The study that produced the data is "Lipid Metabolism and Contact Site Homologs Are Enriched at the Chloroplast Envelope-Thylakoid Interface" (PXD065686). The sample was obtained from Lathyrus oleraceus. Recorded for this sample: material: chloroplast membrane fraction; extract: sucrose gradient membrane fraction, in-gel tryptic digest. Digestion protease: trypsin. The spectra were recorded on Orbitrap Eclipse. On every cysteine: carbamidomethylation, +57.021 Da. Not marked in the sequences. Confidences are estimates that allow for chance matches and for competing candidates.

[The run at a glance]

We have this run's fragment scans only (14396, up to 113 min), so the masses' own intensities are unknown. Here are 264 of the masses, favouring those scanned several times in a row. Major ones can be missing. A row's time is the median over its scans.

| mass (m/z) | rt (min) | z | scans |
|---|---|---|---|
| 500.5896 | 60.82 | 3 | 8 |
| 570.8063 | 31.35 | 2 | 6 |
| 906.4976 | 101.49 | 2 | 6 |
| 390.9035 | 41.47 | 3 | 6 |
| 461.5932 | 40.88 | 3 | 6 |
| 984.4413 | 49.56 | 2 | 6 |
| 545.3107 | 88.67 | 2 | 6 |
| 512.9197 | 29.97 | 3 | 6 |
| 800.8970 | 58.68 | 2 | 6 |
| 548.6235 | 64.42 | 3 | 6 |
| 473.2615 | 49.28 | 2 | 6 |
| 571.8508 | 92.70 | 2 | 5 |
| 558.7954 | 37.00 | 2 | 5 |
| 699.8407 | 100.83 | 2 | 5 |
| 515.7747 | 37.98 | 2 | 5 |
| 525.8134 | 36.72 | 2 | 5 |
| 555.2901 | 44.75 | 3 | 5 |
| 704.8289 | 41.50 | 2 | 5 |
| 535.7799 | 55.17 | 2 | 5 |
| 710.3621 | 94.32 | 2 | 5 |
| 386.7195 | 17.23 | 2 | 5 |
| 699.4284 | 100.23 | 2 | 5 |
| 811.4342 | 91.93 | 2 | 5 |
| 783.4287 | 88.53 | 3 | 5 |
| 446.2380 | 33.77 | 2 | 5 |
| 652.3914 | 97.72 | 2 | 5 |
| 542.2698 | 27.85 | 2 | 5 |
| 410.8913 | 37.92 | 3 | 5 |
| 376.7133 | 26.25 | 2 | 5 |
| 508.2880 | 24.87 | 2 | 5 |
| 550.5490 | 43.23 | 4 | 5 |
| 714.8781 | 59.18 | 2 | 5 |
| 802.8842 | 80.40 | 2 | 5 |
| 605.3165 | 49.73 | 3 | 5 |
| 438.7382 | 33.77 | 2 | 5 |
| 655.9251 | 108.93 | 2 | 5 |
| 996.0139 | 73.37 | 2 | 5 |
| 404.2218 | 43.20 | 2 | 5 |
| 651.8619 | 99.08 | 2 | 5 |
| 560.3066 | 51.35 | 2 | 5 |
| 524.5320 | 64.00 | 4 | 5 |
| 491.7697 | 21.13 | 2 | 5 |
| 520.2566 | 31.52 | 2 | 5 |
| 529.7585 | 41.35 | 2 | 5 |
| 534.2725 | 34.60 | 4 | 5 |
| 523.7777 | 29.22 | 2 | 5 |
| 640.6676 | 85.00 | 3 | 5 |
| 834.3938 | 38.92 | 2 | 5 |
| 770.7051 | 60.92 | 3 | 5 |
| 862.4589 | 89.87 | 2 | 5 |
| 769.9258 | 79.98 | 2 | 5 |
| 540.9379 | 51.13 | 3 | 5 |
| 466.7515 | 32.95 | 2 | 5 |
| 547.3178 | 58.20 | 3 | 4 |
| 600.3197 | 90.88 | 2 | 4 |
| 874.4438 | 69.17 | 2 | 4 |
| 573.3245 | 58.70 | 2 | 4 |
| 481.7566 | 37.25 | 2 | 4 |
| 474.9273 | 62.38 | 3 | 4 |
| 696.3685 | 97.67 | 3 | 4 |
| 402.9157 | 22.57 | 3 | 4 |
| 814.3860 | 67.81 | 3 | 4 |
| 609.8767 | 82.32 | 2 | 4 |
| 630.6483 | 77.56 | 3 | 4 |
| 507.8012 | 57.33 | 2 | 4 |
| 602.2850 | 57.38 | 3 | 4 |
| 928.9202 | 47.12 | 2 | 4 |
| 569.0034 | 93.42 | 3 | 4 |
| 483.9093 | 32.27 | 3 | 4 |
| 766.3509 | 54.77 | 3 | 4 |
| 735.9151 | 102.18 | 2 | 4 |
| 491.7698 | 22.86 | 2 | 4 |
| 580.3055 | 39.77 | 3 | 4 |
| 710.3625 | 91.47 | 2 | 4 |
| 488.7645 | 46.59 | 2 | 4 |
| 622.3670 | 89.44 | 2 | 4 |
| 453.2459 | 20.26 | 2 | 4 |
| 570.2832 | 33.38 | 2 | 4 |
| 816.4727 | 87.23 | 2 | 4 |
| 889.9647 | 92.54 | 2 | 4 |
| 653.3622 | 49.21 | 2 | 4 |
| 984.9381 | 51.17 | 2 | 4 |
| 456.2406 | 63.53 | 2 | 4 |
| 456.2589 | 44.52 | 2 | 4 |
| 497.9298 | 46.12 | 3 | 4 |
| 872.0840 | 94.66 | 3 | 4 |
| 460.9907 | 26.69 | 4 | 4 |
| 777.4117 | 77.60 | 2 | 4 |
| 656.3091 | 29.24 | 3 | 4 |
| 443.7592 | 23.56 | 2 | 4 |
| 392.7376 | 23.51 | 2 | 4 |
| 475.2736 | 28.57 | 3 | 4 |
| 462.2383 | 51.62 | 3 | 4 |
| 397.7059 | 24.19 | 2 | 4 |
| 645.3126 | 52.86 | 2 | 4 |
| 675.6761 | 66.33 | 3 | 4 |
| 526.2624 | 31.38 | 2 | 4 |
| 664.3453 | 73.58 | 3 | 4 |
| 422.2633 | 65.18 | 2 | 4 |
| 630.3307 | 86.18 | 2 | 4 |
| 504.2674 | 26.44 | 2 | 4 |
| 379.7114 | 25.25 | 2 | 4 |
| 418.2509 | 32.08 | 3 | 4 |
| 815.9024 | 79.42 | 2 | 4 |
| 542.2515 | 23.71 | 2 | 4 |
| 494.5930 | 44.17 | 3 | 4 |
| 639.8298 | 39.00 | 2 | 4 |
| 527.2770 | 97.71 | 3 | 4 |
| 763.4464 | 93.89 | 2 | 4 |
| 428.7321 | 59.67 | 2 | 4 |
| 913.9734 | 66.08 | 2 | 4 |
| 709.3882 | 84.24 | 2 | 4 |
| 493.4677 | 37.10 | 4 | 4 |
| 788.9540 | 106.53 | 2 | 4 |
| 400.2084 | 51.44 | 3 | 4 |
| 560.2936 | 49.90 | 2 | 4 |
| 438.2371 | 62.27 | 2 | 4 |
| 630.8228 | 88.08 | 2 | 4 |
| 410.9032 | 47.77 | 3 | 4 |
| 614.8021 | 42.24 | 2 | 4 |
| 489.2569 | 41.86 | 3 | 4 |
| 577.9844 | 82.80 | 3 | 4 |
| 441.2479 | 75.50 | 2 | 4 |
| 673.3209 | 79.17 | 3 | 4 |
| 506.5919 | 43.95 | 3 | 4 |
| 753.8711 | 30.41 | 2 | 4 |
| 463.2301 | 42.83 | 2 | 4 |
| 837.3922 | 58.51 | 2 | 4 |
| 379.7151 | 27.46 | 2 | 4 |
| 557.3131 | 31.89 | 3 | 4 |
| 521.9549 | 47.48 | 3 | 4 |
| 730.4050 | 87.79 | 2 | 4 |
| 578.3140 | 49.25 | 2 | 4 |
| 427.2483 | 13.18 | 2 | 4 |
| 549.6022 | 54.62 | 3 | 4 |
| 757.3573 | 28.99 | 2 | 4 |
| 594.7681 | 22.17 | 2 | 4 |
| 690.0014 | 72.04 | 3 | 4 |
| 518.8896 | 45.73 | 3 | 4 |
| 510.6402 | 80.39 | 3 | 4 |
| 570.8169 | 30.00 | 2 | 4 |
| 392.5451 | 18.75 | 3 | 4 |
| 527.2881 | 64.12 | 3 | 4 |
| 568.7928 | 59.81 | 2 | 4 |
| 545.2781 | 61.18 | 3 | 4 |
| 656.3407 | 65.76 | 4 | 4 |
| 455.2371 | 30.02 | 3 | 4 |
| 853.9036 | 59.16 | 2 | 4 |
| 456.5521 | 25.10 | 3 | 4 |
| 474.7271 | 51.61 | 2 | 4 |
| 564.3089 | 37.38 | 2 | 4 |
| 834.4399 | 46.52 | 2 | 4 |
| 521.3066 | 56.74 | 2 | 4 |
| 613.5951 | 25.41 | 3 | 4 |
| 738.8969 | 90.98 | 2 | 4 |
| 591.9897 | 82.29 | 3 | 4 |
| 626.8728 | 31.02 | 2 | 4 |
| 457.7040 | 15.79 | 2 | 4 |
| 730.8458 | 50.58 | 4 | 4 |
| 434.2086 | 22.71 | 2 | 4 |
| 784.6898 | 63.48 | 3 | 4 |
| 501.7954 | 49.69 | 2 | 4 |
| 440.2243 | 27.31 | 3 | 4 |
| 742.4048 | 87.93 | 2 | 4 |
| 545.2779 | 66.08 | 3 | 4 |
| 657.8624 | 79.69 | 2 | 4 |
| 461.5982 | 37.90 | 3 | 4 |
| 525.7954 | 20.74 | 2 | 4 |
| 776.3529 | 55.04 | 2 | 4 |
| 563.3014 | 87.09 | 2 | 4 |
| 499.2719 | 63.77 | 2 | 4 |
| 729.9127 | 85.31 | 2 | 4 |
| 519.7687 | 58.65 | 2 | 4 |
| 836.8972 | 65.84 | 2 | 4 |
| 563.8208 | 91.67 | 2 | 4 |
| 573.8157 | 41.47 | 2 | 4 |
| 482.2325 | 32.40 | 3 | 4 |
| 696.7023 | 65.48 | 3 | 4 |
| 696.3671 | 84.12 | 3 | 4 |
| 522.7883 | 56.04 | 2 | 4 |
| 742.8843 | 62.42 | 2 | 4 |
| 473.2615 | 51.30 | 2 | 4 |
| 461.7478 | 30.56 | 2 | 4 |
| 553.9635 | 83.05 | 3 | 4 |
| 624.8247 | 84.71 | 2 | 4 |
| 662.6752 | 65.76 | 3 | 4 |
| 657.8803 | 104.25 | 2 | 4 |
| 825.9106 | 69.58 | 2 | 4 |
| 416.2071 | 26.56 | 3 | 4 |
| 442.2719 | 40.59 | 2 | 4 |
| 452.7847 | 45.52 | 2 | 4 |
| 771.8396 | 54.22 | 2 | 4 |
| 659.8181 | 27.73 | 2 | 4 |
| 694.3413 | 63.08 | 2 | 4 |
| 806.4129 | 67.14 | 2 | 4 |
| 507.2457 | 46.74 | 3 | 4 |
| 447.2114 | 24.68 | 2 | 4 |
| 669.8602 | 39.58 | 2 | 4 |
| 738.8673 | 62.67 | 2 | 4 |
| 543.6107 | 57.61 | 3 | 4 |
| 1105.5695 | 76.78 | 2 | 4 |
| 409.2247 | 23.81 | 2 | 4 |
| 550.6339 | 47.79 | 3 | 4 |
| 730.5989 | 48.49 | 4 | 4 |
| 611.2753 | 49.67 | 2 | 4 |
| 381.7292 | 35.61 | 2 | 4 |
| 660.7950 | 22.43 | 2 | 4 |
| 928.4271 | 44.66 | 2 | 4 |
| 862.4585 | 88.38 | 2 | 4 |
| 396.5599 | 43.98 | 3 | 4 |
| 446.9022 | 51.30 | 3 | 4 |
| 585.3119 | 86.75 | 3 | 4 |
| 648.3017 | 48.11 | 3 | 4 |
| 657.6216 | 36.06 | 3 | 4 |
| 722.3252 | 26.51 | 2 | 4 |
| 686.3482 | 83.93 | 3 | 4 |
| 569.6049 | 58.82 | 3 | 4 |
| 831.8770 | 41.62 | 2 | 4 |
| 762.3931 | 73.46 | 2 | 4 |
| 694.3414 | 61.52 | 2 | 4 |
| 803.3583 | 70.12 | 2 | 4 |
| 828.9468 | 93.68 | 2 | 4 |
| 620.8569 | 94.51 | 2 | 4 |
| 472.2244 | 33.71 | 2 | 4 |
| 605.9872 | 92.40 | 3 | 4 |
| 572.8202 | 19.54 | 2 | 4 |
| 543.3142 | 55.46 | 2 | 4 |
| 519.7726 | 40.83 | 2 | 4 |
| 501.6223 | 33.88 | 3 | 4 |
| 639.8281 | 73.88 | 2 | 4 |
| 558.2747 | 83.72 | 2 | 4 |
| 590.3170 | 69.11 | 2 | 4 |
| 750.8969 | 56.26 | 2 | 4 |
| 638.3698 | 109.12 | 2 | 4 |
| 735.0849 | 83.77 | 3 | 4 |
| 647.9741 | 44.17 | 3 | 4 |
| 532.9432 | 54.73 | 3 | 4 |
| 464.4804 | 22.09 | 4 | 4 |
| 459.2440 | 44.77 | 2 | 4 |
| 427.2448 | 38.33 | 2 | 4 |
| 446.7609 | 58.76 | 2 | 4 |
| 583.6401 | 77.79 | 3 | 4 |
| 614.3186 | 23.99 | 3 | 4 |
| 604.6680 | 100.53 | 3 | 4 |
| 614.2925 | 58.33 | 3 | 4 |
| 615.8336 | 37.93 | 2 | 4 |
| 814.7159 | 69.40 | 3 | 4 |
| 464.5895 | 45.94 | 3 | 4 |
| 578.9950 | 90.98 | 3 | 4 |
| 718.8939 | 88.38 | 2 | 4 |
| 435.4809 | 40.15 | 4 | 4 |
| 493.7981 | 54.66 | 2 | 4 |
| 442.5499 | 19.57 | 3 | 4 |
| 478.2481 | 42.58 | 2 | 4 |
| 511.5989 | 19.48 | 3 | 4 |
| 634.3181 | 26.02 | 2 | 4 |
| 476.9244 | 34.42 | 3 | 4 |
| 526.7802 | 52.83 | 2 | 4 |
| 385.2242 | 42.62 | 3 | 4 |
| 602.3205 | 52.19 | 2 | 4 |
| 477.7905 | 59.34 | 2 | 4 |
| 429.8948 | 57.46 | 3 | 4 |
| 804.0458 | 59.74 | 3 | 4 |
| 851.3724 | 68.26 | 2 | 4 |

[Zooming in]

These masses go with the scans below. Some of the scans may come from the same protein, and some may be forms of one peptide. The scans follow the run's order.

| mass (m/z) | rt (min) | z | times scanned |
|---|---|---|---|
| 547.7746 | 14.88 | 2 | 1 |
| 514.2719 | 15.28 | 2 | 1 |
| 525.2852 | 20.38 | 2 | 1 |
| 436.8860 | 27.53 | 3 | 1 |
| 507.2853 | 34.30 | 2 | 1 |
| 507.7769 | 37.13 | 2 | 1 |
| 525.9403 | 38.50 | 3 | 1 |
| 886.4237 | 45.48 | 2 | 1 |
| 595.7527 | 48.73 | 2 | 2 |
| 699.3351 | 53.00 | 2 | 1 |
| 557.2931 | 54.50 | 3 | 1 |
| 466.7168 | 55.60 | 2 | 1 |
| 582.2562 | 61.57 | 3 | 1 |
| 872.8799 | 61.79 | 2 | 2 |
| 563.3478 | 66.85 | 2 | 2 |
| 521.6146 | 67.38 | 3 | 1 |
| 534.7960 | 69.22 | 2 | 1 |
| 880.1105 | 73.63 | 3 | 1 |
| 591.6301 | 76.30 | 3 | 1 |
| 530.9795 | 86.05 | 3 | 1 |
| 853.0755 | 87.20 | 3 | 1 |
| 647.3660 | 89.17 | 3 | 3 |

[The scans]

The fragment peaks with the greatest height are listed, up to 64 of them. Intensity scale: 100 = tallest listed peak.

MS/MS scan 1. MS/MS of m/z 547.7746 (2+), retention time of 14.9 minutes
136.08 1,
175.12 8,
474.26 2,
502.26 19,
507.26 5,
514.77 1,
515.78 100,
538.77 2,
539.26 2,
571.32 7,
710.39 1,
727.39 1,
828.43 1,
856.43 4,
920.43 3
Peak labels: 136.08: Y immonium | 175.12: y1 | 474.26: y4 | 515.78: prec-CH4SO^2 | 538.77: prec-H2O^2 | 539.26: prec-NH3^2 | 571.32: y5 | 710.39: y6-NH3 | 727.39: b7-CH4SO | 856.43: b8-CH4SO | 920.43: b8
Peptide call: M(ox)GYRPAVER
Confidence in the match: good, 90%

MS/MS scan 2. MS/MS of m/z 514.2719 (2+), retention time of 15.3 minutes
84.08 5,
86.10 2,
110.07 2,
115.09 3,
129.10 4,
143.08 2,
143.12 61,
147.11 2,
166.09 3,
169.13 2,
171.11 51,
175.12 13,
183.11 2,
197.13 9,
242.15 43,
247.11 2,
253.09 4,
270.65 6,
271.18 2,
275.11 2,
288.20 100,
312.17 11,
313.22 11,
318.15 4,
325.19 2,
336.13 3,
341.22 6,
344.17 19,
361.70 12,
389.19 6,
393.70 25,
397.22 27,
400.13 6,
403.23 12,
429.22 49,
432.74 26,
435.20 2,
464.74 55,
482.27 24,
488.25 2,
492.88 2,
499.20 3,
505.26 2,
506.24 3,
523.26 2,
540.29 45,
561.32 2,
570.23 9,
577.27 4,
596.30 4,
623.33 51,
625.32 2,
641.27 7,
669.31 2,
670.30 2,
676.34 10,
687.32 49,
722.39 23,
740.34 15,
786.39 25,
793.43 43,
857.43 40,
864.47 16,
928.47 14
Peak labels: 86.10: L/I immonium | 110.07: H immonium | 115.09: internal AA-CO | 143.08: internal AA | 143.12: a2 | 171.11: b2 | 175.12: y1 | 242.15: b3 | 247.11: internal VM(ox) | 253.09: internal HD | 270.65: y4^2 | 271.18: y2-NH3 | 288.20: y2 | 312.17: y5-CH4SO^2 | 313.22: a4 | 318.15: internal AVM(ox) | 341.22: b4 | 344.17: y5^2 | 361.70: y6-CH4SO^2 | 389.19: internal AAVM(ox) | 393.70: y6^2 | 397.22: y7-CH4SO^2 | 400.13: internal M(ox)HD | 403.23: y3 | 429.22: y7^2 | 432.74: y8-CH4SO^2 | 464.74: y8^2 | 482.27: prec-CH4SO^2 | 488.25: b5 | 499.20: internal VM(ox)HD | 523.26: y4-NH3 | 540.29: y4 | 561.32: b6-CH4SO | 623.33: y5-CH4SO | 625.32: b6 | 669.31: y5-H2O | 670.30: y5-NH3 | 676.34: b7-CH4SO | 687.32: y5 | 722.39: y6-CH4SO | 740.34: b7 | 786.39: y6 | 793.43: y7-CH4SO | 857.43: y7 | 864.47: y8-CH4SO | 928.47: y8
Peptide call: VAAVM(ox)HDLR
Confidence in the match: firm, 99%

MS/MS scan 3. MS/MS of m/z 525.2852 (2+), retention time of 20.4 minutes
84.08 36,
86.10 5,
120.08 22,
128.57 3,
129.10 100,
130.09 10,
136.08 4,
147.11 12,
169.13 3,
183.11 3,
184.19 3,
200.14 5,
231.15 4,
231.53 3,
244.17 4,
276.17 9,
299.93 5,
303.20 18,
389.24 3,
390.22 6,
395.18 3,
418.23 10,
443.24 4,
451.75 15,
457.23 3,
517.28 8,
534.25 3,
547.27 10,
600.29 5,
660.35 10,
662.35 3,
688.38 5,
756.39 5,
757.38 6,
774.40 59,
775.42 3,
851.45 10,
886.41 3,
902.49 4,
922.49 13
Peak labels: 84.08: K-NH3 immonium | 86.10: L/I immonium | 120.08: F immonium | 129.10: y1-H2O | 130.09: y1-NH3 | 147.11: y1 | 276.17: b2 | 303.20: y3 | 390.22: b3 | 418.23: y4 | 443.24: y8-NH3^2 | 451.75: y8^2 | 547.27: y5 | 660.35: y6 | 756.39: y7-H2O | 757.38: y7-NH3 | 774.40: y7 | 902.49: y8
Peptide call: FKNIEN(deam)GVK
Confidence in the match: firm, 99%

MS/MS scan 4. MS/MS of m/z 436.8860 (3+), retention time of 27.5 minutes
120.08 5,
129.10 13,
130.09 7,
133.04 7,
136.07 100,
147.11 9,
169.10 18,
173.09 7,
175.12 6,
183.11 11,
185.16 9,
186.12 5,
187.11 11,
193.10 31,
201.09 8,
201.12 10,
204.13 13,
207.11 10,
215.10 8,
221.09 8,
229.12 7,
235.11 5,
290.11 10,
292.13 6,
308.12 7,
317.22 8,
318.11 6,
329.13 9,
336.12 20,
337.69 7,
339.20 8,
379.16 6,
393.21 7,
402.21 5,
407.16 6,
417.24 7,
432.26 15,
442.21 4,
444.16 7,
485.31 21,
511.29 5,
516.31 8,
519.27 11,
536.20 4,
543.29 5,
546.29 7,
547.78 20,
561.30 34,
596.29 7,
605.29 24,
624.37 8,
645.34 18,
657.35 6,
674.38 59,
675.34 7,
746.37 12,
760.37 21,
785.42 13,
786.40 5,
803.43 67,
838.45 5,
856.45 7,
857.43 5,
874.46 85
Peak labels: -
Peptide call: none found

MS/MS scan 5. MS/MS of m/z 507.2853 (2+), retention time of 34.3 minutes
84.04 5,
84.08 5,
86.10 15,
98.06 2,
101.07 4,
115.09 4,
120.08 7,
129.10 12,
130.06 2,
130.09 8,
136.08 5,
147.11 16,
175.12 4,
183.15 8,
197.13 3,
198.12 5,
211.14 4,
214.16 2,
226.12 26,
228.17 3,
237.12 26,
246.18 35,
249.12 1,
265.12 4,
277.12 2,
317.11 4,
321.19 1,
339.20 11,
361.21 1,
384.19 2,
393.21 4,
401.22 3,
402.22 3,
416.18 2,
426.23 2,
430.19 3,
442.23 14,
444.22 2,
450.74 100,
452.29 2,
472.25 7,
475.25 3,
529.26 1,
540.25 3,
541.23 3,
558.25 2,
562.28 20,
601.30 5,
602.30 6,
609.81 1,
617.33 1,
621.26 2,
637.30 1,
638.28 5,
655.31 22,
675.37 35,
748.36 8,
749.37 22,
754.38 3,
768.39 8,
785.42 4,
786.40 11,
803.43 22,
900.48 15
Peak labels: 84.04: Q-NH3 immonium | 84.08: K-NH3 immonium | 86.10: L/I immonium | 101.07: Q immonium | 129.10: y1-H2O | 130.09: y1-NH3 | 147.11: y1 | 183.15: a2 | 198.12: internal PQ-CO | 211.14: b2 | 226.12: internal PQ | 228.17: y2-H2O | 246.18: y2 | 317.11: internal SND | 321.19: b3-H2O | 339.20: b3 | 361.21: y3 | 393.21: y7-H2O^2 | 402.22: y7^2 | 416.18: internal SNDV | 426.23: internal PQIS | 430.19: internal ISND | 442.23: y8-NH3^2 | 450.74: y8^2 | 452.29: b4 | 475.25: y4 | 562.28: y5 | 655.31: internal PQISND | 675.37: y6 | 768.39: b7 | 785.42: y7-H2O | 786.40: y7-NH3 | 803.43: y7 | 900.48: y8
Peptide call: IPQISNDVK
Confidence in the match: firm, 99%
Apparently also in the isolation window: TYFEAPER (2+, m/z 506.74): 175.12: y1 | 265.12: b2 | 401.22: y3 | 472.25: y4 | 541.23: b4 | 601.30: y5 | 748.36: y6

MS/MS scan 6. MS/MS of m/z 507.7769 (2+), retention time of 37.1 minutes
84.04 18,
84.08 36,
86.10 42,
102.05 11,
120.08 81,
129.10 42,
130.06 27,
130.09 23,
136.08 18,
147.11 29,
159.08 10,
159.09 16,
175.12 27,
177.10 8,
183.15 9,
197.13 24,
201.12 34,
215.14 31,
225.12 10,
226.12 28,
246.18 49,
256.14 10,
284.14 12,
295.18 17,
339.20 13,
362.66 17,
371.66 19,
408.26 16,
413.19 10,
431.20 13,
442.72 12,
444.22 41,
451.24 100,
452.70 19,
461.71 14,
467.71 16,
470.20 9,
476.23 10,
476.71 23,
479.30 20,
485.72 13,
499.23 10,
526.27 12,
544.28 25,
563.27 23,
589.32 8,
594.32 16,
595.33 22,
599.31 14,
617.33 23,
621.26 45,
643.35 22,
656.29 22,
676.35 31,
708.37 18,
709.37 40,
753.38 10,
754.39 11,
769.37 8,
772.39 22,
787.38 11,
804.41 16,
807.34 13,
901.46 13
Compared with scan 5, this peptide measures about 0.98 Da heavier. Shared peaks include scan 5's b3, y1 and y2. Shifted by that mass: scan 5's b7 to 769.37, y4 to 476.23, y5 to 563.27, y6 to 676.35, y7 to 804.41.
Peak labels: 84.04: Q-NH3 immonium | 84.08: K-NH3 immonium | 86.10: L/I immonium | 129.10: y1-H2O | 130.09: y1-NH3 | 147.11: y1 | 183.15: a2 | 246.18: y2 | 339.20: b3 | 442.72: y8-NH3^2 | 451.24: y8^2 | 476.23: y4 | 563.27: y5 | 656.29: internal PQISN(deam)D | 676.35: y6 | 769.37: b7 | 787.38: y7-NH3 | 804.41: y7 | 901.46: y8
Peptide call: IPQISN(deam)DVK
Confidence in the match: good, 95%

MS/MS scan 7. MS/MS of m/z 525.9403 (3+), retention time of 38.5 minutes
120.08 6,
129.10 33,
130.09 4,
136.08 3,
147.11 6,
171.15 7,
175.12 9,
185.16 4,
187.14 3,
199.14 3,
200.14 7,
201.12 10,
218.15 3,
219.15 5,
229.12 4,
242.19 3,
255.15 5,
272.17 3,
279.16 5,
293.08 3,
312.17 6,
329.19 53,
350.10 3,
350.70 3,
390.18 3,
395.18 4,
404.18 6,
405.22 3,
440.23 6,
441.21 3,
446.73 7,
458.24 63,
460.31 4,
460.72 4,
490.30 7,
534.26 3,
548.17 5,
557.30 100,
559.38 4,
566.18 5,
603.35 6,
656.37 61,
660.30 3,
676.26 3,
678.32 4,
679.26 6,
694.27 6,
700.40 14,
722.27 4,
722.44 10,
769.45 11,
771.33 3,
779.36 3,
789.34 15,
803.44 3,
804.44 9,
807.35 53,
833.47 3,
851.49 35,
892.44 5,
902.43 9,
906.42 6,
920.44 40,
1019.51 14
Peak labels: -
Peptide call: not identified

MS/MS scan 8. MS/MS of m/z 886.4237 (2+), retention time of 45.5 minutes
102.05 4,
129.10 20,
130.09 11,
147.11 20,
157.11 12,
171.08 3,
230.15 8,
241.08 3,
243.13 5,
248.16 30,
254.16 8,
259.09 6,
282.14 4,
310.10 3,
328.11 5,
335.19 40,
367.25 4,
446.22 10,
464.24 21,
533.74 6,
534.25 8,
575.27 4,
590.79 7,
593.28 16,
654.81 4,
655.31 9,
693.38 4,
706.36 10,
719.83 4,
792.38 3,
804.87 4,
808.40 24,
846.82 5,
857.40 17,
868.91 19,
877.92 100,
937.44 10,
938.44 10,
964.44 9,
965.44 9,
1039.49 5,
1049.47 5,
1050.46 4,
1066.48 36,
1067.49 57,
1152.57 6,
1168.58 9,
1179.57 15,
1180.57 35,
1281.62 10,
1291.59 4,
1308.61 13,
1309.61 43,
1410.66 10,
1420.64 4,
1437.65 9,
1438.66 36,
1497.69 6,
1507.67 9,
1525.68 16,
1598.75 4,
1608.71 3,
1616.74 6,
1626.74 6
Peak labels: 102.05: E immonium | 129.10: y1-H2O | 130.09: y1-NH3 | 147.11: y1 | 230.15: y2-H2O | 241.08: internal EE-H2O | 243.13: internal EI | 248.16: y2 | 254.16: b2 | 259.09: internal EE | 335.19: y3 | 367.25: b3 | 446.22: y4-H2O | 464.24: y4 | 533.74: b8^2 | 575.27: y5-H2O | 593.28: y5 | 654.81: b10^2 | 693.38: b5 | 706.36: y6 | 808.40: b6 | 937.44: b7 | 938.44: b7 M+1 | 964.44: y8 | 965.44: y8 M+1 | 1066.48: b8 | 1179.57: b9 | 1291.59: b10-NH3 | 1308.61: b10 | 1437.65: b11 | 1608.71: b13-NH3
Peptide call: RPIYYDEEIEESTK
Confidence in the match: firm, 99%

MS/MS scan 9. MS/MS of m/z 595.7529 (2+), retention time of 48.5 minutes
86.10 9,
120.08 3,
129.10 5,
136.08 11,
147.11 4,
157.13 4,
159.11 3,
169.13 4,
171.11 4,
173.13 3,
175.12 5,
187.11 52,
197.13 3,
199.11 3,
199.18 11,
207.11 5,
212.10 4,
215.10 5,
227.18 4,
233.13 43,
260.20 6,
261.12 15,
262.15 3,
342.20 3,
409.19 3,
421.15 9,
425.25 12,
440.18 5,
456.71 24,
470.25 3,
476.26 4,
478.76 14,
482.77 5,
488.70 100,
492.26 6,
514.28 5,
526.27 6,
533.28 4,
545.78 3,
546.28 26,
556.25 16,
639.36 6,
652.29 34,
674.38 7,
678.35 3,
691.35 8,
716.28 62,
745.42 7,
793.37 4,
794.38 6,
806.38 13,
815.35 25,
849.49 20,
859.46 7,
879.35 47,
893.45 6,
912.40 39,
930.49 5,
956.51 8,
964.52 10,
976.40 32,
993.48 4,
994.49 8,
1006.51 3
Peak labels: 120.08: F immonium | 136.08: Y immonium | 169.13: internal VP-CO | 175.12: y1 | 187.11: a2 | 197.13: internal VP | 215.10: b2 | 233.13: internal PY-CO | 261.12: internal PY | 262.15: y2 | 409.19: y3 | 421.15: internal PYC | 440.18: y6^2 | 456.71: y7-CH4SO^2 | 488.70: y7^2 | 492.26: y4-CH4SO | 556.25: y4 | 652.29: y5-CH4SO | 716.28: y5 | 815.35: y6-CH4SO | 879.35: y6 | 912.40: y7-CH4SO | 976.40: y7
Peptide call: DVPYCFM(ox)SR
Confidence in the match: firm, 99%
Apparently also in the isolation window: ILDPLLHQNK (2+, m/z 595.85): 147.11: y1 | 227.18: b2 | 342.20: b3 | 526.27: y4 | 639.36: y5 | 849.49: y7 | 964.52: y8

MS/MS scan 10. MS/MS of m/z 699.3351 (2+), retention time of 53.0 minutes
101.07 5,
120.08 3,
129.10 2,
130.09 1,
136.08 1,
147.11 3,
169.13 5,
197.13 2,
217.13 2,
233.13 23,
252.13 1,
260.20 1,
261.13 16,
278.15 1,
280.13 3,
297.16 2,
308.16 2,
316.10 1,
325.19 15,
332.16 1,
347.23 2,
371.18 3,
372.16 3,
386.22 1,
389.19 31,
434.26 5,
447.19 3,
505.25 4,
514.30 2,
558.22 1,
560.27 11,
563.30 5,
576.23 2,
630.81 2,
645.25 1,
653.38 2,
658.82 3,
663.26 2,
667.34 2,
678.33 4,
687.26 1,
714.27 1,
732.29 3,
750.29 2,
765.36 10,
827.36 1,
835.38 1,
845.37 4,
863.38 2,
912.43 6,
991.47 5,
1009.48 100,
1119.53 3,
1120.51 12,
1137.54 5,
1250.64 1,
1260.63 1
Peak labels: 101.07: Q immonium | 120.08: F immonium | 129.10: y1-H2O | 130.09: y1-NH3 | 147.11: y1 | 197.13: b2-CH4SO | 233.13: a2 | 260.20: y2 | 261.13: b2 | 325.19: b3-CH4SO | 332.16: internal PFS | 347.23: y3 | 371.18: b3-H2O | 372.16: b3-NH3 | 389.19: b3 | 434.26: y4 | 447.19: internal PFSD | 505.25: y9^2 | 560.27: y10-H2O^2 | 563.30: y5 | 576.23: internal PFSDE | 663.26: internal PFSDES | 667.34: prec-CH4SO^2 | 678.33: y6 | 765.36: y7 | 912.43: y8 | 991.47: y9-H2O | 1009.48: y9 | 1119.53: y10-H2O | 1120.51: y10-NH3 | 1137.54: y10 | 1250.64: y11
Peptide call: M(ox)LQPFSDESSIK
Confidence in the match: firm, 99%

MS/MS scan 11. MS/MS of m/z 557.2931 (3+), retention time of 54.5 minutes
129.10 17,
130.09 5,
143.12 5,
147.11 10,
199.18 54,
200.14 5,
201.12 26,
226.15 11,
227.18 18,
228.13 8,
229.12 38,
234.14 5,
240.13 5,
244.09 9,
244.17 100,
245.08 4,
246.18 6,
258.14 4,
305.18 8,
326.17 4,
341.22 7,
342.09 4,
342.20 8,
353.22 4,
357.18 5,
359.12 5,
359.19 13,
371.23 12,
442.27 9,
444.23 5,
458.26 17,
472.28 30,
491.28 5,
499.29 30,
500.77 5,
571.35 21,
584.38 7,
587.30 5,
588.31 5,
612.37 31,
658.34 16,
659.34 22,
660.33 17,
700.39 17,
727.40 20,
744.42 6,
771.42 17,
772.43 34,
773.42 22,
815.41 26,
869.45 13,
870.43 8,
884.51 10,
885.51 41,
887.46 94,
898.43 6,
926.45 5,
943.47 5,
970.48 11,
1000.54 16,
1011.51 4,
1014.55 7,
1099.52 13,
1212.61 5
Peak labels: 129.10: y1-H2O | 130.09: y1-NH3 | 147.11: y1 | 226.15: y2-H2O | 240.13: b2-H2O | 244.17: y2 | 258.14: b2 | 342.20: internal ELV | 353.22: b3-H2O | 357.18: internal IDQ | 359.12: internal DQD | 359.19: y3 | 371.23: b3 | 442.27: b4 | 458.26: y4 | 499.29: b5 | 571.35: y5 | 584.38: a6 | 612.37: b6 | 700.39: y6 | 727.40: b7 | 815.41: y7 | 926.45: y8-NH3 | 943.47: y8 | 970.48: b9 | 1099.52: b10 | 1212.61: b11
Peptide call: KEIAGIDQDELVDPK
Confidence in the match: firm, 99%

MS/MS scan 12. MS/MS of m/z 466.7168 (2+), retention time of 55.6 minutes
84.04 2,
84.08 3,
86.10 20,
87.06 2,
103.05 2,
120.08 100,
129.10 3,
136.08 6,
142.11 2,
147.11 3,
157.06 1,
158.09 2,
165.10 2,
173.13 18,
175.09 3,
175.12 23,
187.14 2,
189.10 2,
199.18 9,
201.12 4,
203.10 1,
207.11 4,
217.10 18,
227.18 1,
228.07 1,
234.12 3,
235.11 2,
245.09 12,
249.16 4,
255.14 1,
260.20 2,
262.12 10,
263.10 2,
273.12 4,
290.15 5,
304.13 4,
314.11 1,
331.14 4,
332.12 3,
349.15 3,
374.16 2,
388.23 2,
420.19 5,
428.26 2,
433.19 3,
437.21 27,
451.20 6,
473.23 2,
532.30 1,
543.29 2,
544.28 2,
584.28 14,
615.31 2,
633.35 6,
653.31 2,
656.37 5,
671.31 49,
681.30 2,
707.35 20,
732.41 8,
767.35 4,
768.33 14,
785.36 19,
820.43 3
Peak labels: 87.06: N immonium | 120.08: F immonium | 158.09: y1-NH3 | 175.12: y1 | 207.11: internal SF-CO | 217.10: internal SF-H2O | 234.12: a2 | 235.11: internal SF | 245.09: b2-NH3 | 262.12: b2 | 263.10: internal FD | 273.12: y2-NH3 | 290.15: y2 | 331.14: b3-H2O | 332.12: b3-NH3 | 349.15: b3 | 420.19: y3-NH3 | 437.21: y3 | 584.28: y4 | 653.31: y5-H2O | 671.31: y5 | 767.35: y6-H2O | 768.33: y6-NH3 | 785.36: y6
Peptide call: FNSFFDR
Confidence in the match: firm, 99%

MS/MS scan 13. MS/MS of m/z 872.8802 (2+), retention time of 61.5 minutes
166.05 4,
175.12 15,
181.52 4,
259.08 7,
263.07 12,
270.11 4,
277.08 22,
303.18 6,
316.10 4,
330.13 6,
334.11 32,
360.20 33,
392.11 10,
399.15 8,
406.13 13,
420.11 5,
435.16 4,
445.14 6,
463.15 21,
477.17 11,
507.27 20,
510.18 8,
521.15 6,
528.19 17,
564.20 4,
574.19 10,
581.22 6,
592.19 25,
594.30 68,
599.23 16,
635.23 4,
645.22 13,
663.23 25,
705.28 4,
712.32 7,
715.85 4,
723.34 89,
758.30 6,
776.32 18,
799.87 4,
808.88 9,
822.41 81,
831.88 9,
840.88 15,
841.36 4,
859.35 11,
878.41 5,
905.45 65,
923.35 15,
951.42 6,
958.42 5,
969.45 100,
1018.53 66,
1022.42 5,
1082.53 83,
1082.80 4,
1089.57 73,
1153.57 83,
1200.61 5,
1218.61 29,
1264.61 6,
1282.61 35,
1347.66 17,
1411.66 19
Peak labels: 175.12: y1 | 259.08: internal M(ox)E-H2O | 263.07: internal DM(ox) | 270.11: b3-CH4SO | 277.08: internal M(ox)E | 303.18: y2 | 316.10: b3-H2O | 330.13: internal EEA | 334.11: b3 | 360.20: y3 | 392.11: internal DM(ox)E | 399.15: b4-CH4SO | 406.13: internal M(ox)EE | 435.16: a4 | 445.14: b4-H2O | 463.15: b4 | 477.17: internal M(ox)EEA | 507.27: y4 | 521.15: internal DM(ox)EE | 528.19: b5-CH4SO | 564.20: a5 | 574.19: b5-H2O | 592.19: b5 | 594.30: y5 | 599.23: b6-CH4SO | 635.23: a6 | 645.22: b6-H2O | 663.23: b6 | 712.32: b7-CH4SO | 723.34: y6 | 758.30: b7-H2O | 776.32: b7 | 822.41: y7 | 840.88: prec-CH4SO^2 | 859.35: b8-CH4SO | 905.45: y8-CH4SO | 923.35: b8 | 958.42: b9-CH4SO | 969.45: y8 | 1018.53: y9-CH4SO | 1022.42: b9 | 1082.53: y9 | 1089.57: y10-CH4SO | 1153.57: y10 | 1218.61: y11-CH4SO | 1264.61: y11-H2O | 1282.61: y11 | 1347.66: y12-CH4SO | 1411.66: y12
Peptide call: ADM(ox)EEALM(ox)VESFGQR
Confidence in the match: firm, 99%

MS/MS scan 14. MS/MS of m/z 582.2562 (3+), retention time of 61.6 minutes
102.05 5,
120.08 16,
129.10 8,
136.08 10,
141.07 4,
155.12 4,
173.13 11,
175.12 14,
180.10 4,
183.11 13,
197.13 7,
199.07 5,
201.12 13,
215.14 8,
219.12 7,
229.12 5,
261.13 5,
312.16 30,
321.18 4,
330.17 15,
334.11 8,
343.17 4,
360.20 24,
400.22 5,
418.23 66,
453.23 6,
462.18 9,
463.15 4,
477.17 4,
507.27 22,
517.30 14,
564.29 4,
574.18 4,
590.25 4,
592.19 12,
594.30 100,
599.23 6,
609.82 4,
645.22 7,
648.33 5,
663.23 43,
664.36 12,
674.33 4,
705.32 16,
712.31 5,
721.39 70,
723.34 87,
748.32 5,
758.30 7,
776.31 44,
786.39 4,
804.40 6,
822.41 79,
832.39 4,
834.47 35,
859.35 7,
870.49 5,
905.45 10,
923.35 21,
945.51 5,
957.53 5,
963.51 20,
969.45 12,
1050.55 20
The same neutral mass as scan 13, in a different charge state and at about the same time. The peaks in common include scan 13's b8, y1, y3, y4, y5, y6, y7 and y8.
Peak labels: 102.05: E immonium | 120.08: F immonium | 175.12: y1 | 201.12: internal VE-CO | 229.12: internal VE | 261.13: internal LM(ox) | 334.11: b3 | 343.17: y3-NH3 | 360.20: y3 | 463.15: b4 | 477.17: internal M(ox)EEA | 507.27: y4 | 574.18: b5-H2O | 592.19: b5 | 594.30: y5 | 599.23: b6-CH4SO | 645.22: b6-H2O | 663.23: b6 | 712.31: b7-CH4SO | 723.34: y6 | 748.32: a7 | 758.30: b7-H2O | 776.31: b7 | 804.40: y7-H2O | 822.41: y7 | 859.35: b8-CH4SO | 905.45: y8-CH4SO | 923.35: b8 | 969.45: y8
Peptide call: ADM(ox)EEALM(ox)VESFGQR
Confidence in the match: firm, 99%

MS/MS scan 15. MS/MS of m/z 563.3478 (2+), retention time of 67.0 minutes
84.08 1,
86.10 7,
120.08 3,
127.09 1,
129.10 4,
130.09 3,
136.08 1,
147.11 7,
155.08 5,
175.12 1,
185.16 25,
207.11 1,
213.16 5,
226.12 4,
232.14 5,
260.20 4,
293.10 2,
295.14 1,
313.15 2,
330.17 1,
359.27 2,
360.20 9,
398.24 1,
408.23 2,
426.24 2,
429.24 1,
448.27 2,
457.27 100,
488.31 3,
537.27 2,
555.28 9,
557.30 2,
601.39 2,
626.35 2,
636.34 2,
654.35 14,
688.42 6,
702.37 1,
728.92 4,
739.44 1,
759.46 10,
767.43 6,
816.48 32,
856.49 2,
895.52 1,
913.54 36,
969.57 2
Peak labels: 84.08: K-NH3 immonium | 86.10: L/I immonium | 127.09: internal PG-CO | 129.10: y1-H2O | 130.09: y1-NH3 | 147.11: y1 | 155.08: internal PG | 185.16: a2 | 213.16: b2 | 226.12: internal PGA | 260.20: y2 | 313.15: internal PGAS | 330.17: internal SLE | 359.27: y3 | 426.24: internal PGASL | 429.24: internal SLEV | 448.27: y9-H2O^2 | 457.27: y9^2 | 488.31: y4 | 555.28: internal PGASLE | 601.39: y5 | 688.42: y6 | 739.44: a8 | 759.46: y7 | 767.43: b8 | 816.48: y8 | 895.52: y9-H2O | 913.54: y9
Peptide call: VIPGASLEVIK
Confidence in the match: firm, 99%

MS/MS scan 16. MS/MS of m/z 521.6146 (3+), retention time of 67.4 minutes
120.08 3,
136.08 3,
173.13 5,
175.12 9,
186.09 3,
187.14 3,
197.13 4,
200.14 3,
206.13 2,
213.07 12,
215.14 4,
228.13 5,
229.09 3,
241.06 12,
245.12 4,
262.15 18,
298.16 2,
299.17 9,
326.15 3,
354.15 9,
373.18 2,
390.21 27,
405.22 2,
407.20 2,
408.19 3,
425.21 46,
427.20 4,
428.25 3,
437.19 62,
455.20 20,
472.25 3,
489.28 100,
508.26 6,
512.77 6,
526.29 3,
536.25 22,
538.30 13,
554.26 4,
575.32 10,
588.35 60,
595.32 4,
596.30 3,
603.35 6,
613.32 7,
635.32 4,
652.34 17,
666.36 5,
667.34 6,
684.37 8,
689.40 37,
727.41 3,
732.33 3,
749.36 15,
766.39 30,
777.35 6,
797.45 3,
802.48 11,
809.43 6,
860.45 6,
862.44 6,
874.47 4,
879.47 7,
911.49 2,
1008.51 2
Peak labels: 136.08: Y immonium | 175.12: y1 | 245.12: y2-NH3 | 262.15: y2 | 299.17: b3 | 407.20: y3-H2O | 408.19: y3-NH3 | 425.21: y3 | 538.30: y4 | 595.32: b6-H2O | 596.30: b6-NH3 | 635.32: y5-NH3 | 652.34: y5 | 666.36: b7-H2O | 667.34: b7-NH3 | 684.37: b7 | 749.36: y6-NH3 | 766.39: y6 | 797.45: b8 | 862.44: y7-NH3 | 879.47: y7 | 911.49: b9 | 1008.51: b10-NH3
Peptide call: IGQLNSAINNIYSR
Confidence in the match: firm, 99%
Apparently also in the isolation window: KGELFLGDVNTQLK (3+, m/z 521.29): 428.25: b4 | 575.32: b5 | 603.35: y5 | 860.45: b8 | 874.47: y8

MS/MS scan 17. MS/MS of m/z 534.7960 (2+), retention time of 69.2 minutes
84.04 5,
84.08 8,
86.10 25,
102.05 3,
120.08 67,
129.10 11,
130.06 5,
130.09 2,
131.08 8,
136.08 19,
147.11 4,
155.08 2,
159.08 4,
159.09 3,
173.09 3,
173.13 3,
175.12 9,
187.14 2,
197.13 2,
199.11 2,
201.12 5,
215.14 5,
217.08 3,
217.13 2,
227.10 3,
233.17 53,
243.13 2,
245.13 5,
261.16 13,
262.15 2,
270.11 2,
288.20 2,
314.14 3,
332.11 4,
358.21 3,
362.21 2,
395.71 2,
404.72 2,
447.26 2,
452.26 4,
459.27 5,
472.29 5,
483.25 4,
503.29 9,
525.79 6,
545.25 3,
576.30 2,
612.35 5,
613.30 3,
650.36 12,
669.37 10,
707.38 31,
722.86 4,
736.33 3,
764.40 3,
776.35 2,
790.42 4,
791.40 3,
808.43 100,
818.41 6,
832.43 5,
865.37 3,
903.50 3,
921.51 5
Peak labels: 86.10: L/I immonium | 120.08: F immonium | 131.08: internal TG-CO | 159.08: internal TG | 175.12: y1 | 187.14: internal LT-CO | 197.13: internal LT-H2O | 215.14: internal LT | 233.17: a2 | 261.16: b2 | 288.20: y2 | 362.21: b3 | 395.71: y7-H2O^2 | 404.72: y7^2 | 452.26: y8-H2O^2 | 503.29: y4 | 525.79: prec-H2O^2 | 650.36: y5 | 707.38: y6 | 790.42: y7-H2O | 791.40: y7-NH3 | 808.43: y7 | 903.50: y8-H2O | 921.51: y8
Peptide call: FLTGFNTLR
Confidence in the match: firm, 99%

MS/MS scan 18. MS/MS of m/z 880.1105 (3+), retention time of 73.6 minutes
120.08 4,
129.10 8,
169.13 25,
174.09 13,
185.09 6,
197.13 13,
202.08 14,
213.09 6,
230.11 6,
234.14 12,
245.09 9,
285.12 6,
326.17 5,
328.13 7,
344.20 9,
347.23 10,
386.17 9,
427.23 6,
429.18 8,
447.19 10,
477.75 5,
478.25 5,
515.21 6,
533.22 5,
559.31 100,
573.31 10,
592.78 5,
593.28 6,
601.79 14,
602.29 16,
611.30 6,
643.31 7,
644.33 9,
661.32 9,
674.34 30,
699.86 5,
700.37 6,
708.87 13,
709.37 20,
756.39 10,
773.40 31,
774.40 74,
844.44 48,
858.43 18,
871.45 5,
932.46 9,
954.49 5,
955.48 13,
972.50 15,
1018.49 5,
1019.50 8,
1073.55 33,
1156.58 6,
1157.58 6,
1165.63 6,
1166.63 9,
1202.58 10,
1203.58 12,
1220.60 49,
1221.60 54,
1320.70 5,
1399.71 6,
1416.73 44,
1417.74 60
Peak labels: -
Peptide call: no confident match

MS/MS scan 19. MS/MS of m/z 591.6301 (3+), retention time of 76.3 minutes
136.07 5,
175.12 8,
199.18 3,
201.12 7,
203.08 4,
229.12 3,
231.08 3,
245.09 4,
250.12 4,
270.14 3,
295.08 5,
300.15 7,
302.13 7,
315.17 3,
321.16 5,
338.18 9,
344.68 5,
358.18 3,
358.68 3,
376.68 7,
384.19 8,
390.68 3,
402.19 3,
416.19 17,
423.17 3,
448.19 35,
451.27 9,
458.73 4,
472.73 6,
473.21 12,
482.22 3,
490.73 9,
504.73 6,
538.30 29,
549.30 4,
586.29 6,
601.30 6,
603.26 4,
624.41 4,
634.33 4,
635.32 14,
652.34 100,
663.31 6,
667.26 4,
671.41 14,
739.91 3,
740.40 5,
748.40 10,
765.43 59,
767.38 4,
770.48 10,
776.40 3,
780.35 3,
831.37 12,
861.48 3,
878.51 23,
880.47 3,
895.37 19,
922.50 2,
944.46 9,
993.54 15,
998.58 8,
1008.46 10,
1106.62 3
Peak labels: 136.07: Y immonium | 175.12: y1 | 201.12: internal SL | 203.08: b3-H2O^2 | 229.12: internal ID | 245.09: internal PM(ox) | 295.08: b2 | 315.17: internal LNS | 321.16: y2-NH3 | 338.18: y2 | 358.18: internal PM(ox)I | 390.68: b6^2 | 423.17: b3 | 448.19: b7^2 | 451.27: y3 | 473.21: internal PM(ox)ID | 504.73: b8^2 | 538.30: y4 | 586.29: internal PM(ox)IDI | 603.26: b5-CH4SO | 634.33: y5-H2O | 635.32: y5-NH3 | 652.34: y5 | 667.26: b5 | 739.91: y12^2 | 740.40: y12^2 M+1 | 748.40: y6-NH3 | 765.43: y6 | 780.35: b6 | 831.37: b7-CH4SO | 861.48: y7-NH3 | 878.51: y7 | 895.37: b7 | 944.46: b8-CH4SO | 993.54: y8 | 1008.46: b8 | 1106.62: y9
Peptide call: MM(diox)KPM(ox)IDILNSLYR
Confidence in the match: tentative, 50%
Not ruled out: M(diox)MKPM(ox)IDILNSLYR - speculative, 35%
The site of the modification is ambiguous.

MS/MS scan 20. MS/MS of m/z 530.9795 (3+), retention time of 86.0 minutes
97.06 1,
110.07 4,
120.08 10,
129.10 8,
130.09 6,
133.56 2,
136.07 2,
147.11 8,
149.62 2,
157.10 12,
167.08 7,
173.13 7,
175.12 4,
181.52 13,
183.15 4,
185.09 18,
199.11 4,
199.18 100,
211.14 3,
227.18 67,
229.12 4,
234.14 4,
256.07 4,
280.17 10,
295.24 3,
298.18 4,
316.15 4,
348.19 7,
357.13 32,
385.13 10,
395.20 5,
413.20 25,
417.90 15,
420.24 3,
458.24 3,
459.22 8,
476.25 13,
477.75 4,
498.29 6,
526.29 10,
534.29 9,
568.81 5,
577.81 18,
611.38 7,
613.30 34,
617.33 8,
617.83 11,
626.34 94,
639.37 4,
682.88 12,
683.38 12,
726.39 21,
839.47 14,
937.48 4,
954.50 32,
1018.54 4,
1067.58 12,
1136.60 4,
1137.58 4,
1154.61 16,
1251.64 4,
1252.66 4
Peak labels: 110.07: H immonium | 129.10: y1-H2O | 130.09: y1-NH3 | 147.11: y1 | 157.10: internal PS-CO | 167.08: internal PS-H2O | 183.15: internal IP-CO | 185.09: internal PS | 199.18: a2 | 211.14: internal IP | 227.18: b2 | 229.12: internal ID | 234.14: y2 | 316.15: internal SID | 348.19: y3 | 413.20: internal PSID | 417.90: y11^3 | 420.24: y7^2 | 458.24: y4-H2O | 459.22: y4-NH3 | 476.25: y4 | 477.75: y8^2 | 526.29: internal PSIDL | 534.29: y9^2 | 568.81: y10-H2O^2 | 577.81: y10^2 | 613.30: y5 | 617.33: y11-H2O^2 | 617.83: y11-NH3^2 | 626.34: y11^2 | 639.37: internal PSIDLL | 682.88: y12^2 | 683.38: y12^2 M+1 | 726.39: y6 | 839.47: y7 | 954.50: y8 | 1067.58: y9 | 1136.60: y10-H2O | 1137.58: y10-NH3 | 1154.61: y10
Peptide call: LLIPSIDLLHQNSK
Confidence in the match: firm, 99%

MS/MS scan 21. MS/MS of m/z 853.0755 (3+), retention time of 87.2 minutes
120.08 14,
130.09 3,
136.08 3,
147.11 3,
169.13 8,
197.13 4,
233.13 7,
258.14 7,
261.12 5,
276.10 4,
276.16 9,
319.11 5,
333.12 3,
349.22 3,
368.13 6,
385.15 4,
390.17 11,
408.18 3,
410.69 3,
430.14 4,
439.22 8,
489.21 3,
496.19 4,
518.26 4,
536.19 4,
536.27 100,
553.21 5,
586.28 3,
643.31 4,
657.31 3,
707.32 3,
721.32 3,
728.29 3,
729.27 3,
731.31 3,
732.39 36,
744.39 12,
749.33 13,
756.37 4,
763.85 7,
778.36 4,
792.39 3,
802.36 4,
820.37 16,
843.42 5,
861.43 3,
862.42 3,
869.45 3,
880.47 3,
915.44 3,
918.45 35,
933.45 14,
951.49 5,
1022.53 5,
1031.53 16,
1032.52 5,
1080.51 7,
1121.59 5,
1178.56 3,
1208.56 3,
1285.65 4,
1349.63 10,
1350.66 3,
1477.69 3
Peak labels: 120.08: F immonium | 130.09: y1-NH3 | 136.08: Y immonium | 147.11: y1 | 169.13: internal PV-CO | 197.13: internal PV | 233.13: internal M(ox)L-CO | 258.14: y2-H2O | 261.12: internal M(ox)L | 276.10: internal M(ox)Q | 276.16: y2 | 319.11: internal GNM(ox) | 333.12: internal GM(ox)Q | 368.13: b3 | 390.17: internal PYE | 439.22: y3 | 489.21: b5-CH4SO | 496.19: b4 | 518.26: y4-H2O | 536.19: b5-NH3 | 536.27: y4 | 553.21: b5 | 731.31: b7-H2O | 732.39: y6 | 749.33: b7 | 756.37: b8-CH4SO | 802.36: b8-H2O | 820.37: b8 | 843.42: y7-H2O | 861.43: y7 | 869.45: b9-CH4SO | 915.44: b9-H2O | 918.45: y8 | 933.45: b9 | 1031.53: y9 | 1080.51: b10 | 1178.56: y10 | 1349.63: y12 | 1477.69: y13
Peptide call: YGM(ox)QGPVALFQGNM(ox)LGEPVPYEK
Confidence in the match: firm, 99%

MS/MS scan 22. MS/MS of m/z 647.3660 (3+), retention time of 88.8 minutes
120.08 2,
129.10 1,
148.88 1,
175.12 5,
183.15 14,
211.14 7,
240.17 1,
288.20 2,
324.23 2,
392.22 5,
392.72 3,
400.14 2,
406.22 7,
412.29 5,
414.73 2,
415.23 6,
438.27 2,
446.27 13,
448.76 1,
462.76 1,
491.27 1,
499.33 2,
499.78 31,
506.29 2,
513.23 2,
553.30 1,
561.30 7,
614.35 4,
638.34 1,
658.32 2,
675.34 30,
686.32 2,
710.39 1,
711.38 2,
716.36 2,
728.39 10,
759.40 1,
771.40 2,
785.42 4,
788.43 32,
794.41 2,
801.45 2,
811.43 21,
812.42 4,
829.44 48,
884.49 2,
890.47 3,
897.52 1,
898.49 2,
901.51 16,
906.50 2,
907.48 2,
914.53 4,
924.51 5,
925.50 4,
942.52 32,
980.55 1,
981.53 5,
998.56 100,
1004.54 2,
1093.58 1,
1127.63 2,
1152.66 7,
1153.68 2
Peak labels: 175.12: y1 | 183.15: internal LP-CO | 211.14: internal LP | 288.20: y2 | 324.23: internal LPL | 406.22: b8-H2O^2 | 412.29: b4 | 415.23: b8^2 | 438.27: internal PLLN | 446.27: y4 | 462.76: b9-H2O^2 | 491.27: y9-NH3^2 | 499.33: b5 | 499.78: y9^2 | 553.30: internal PLLND | 561.30: y5 | 614.35: b6 | 675.34: y6 | 710.39: b7-H2O | 728.39: b7 | 771.40: y7-NH3 | 788.43: y7 | 801.45: a8 | 811.43: b8-H2O | 812.42: b8-NH3 | 829.44: b8 | 884.49: y8-NH3 | 901.51: y8 | 906.50: y17^2 | 914.53: a9 | 924.51: b9-H2O | 925.50: b9-NH3 | 942.52: b9 | 980.55: y9-H2O | 981.53: y9-NH3 | 998.56: y9 | 1152.66: b11
Peptide call: KGLLSDNTLPLLNDSALR
Confidence in the match: firm, 99%

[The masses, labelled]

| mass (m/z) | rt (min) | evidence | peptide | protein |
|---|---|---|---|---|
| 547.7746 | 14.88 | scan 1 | M(ox)GYRPAVER | Gag-Pol polyprotein/retrotransposon (A0A9D4X0Q8) |
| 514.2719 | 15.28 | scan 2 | VAAVM(ox)HDLR | Major facilitator superfamily (MFS) profile domain-containing protein (A0A9D5BGL9) |
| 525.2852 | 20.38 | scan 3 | FKNIEN(deam)GVK | SAM domain-containing protein (A0A9D4WM32) |
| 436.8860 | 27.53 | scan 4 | unlabelled | - |
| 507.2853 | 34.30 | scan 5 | IPQISNDVK | Mechanosensitive ion channel MscS domain-containing protein (A0A9D4XK46) |
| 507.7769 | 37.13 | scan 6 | IPQISN(deam)DVK | Mechanosensitive ion channel MscS domain-containing protein (A0A9D4XK46) |
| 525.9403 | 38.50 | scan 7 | unlabelled | - |
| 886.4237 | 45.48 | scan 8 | RPIYYDEEIEESTK | Uncharacterized protein (A0A9D5AKI6) |
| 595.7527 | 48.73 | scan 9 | DVPYCFM(ox)SR | Mechanosensitive ion channel MscS domain-containing protein (A0A9D4XK46) |
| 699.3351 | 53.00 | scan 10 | M(ox)LQPFSDESSIK | Protein kinase domain-containing protein (A0A9D4XA35) |
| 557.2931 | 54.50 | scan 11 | KEIAGIDQDELVDPK | AB hydrolase-1 domain-containing protein (A0A9D4WPN5) |
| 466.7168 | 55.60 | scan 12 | FNSFFDR | ndhF |
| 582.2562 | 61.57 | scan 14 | ADM(ox)EEALM(ox)VESFGQR | Protein-S-isoprenylcysteine O-methyltransferase (A0A9D4XKX7) |
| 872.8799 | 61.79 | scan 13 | ADM(ox)EEALM(ox)VESFGQR | Protein-S-isoprenylcysteine O-methyltransferase (A0A9D4XKX7) |
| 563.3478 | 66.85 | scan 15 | VIPGASLEVIK | AB hydrolase-1 domain-containing protein (A0A9D4WPN5) |
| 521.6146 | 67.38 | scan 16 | IGQLNSAINNIYSR | Uncharacterized protein (A0A9D5AKI6) |
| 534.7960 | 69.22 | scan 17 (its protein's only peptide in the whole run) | FLTGFNTLR | Peroxisomal membrane protein PMP30B (A0A9D4ZXN0) (rests on one peptide) |
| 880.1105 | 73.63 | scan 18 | unlabelled | - |
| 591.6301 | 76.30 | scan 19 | MM(diox)KPM(ox)IDILNSLYR (site uncertain) | AB hydrolase-1 domain-containing protein (A0A9D4WPN5) |
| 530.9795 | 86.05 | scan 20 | LLIPSIDLLHQNSK | ndhF |
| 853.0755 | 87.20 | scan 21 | YGM(ox)QGPVALFQGNM(ox)LGEPVPYEK | Mechanosensitive ion channel MscS domain-containing protein (A0A9D4XK46) |
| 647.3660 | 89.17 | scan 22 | KGLLSDNTLPLLNDSALR | SAM domain-containing protein (A0A9D4WM32) |

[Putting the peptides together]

- Scans 3 and 22: 2 peptides of SAM domain-containing protein (KIW84_052208, A0A9D4WM32). These scans cover residues 33-41 and 220-237 of its 270 residues.
- Scans 5, 6, 9 and 21: 3 peptides of Mechanosensitive ion channel MscS domain-containing protein (KIW84_045320, A0A9D4XK46). These scans cover residues 221-243, 454-462 and 476-484 of its 536 residues.
- Scans 8 and 16: 2 peptides of Uncharacterized protein (KIW84_040770, A0A9D5AKI6). These scans cover residues 99-112 and 119-132 of its 156 residues.
- Scans 11, 15 and 19: 3 peptides of AB hydrolase-1 domain-containing protein (KIW84_052192, A0A9D4WPN5). These scans cover residues 72-86, 290-303 and 414-424 of its 462 residues.
- Scans 12 and 20: 2 peptides of NAD(P)H-quinone oxidoreductase subunit 5, chloroplastic (ndhF, A0A0F6NGE6). These scans cover residues 585-598 and 689-695 of its 748 residues.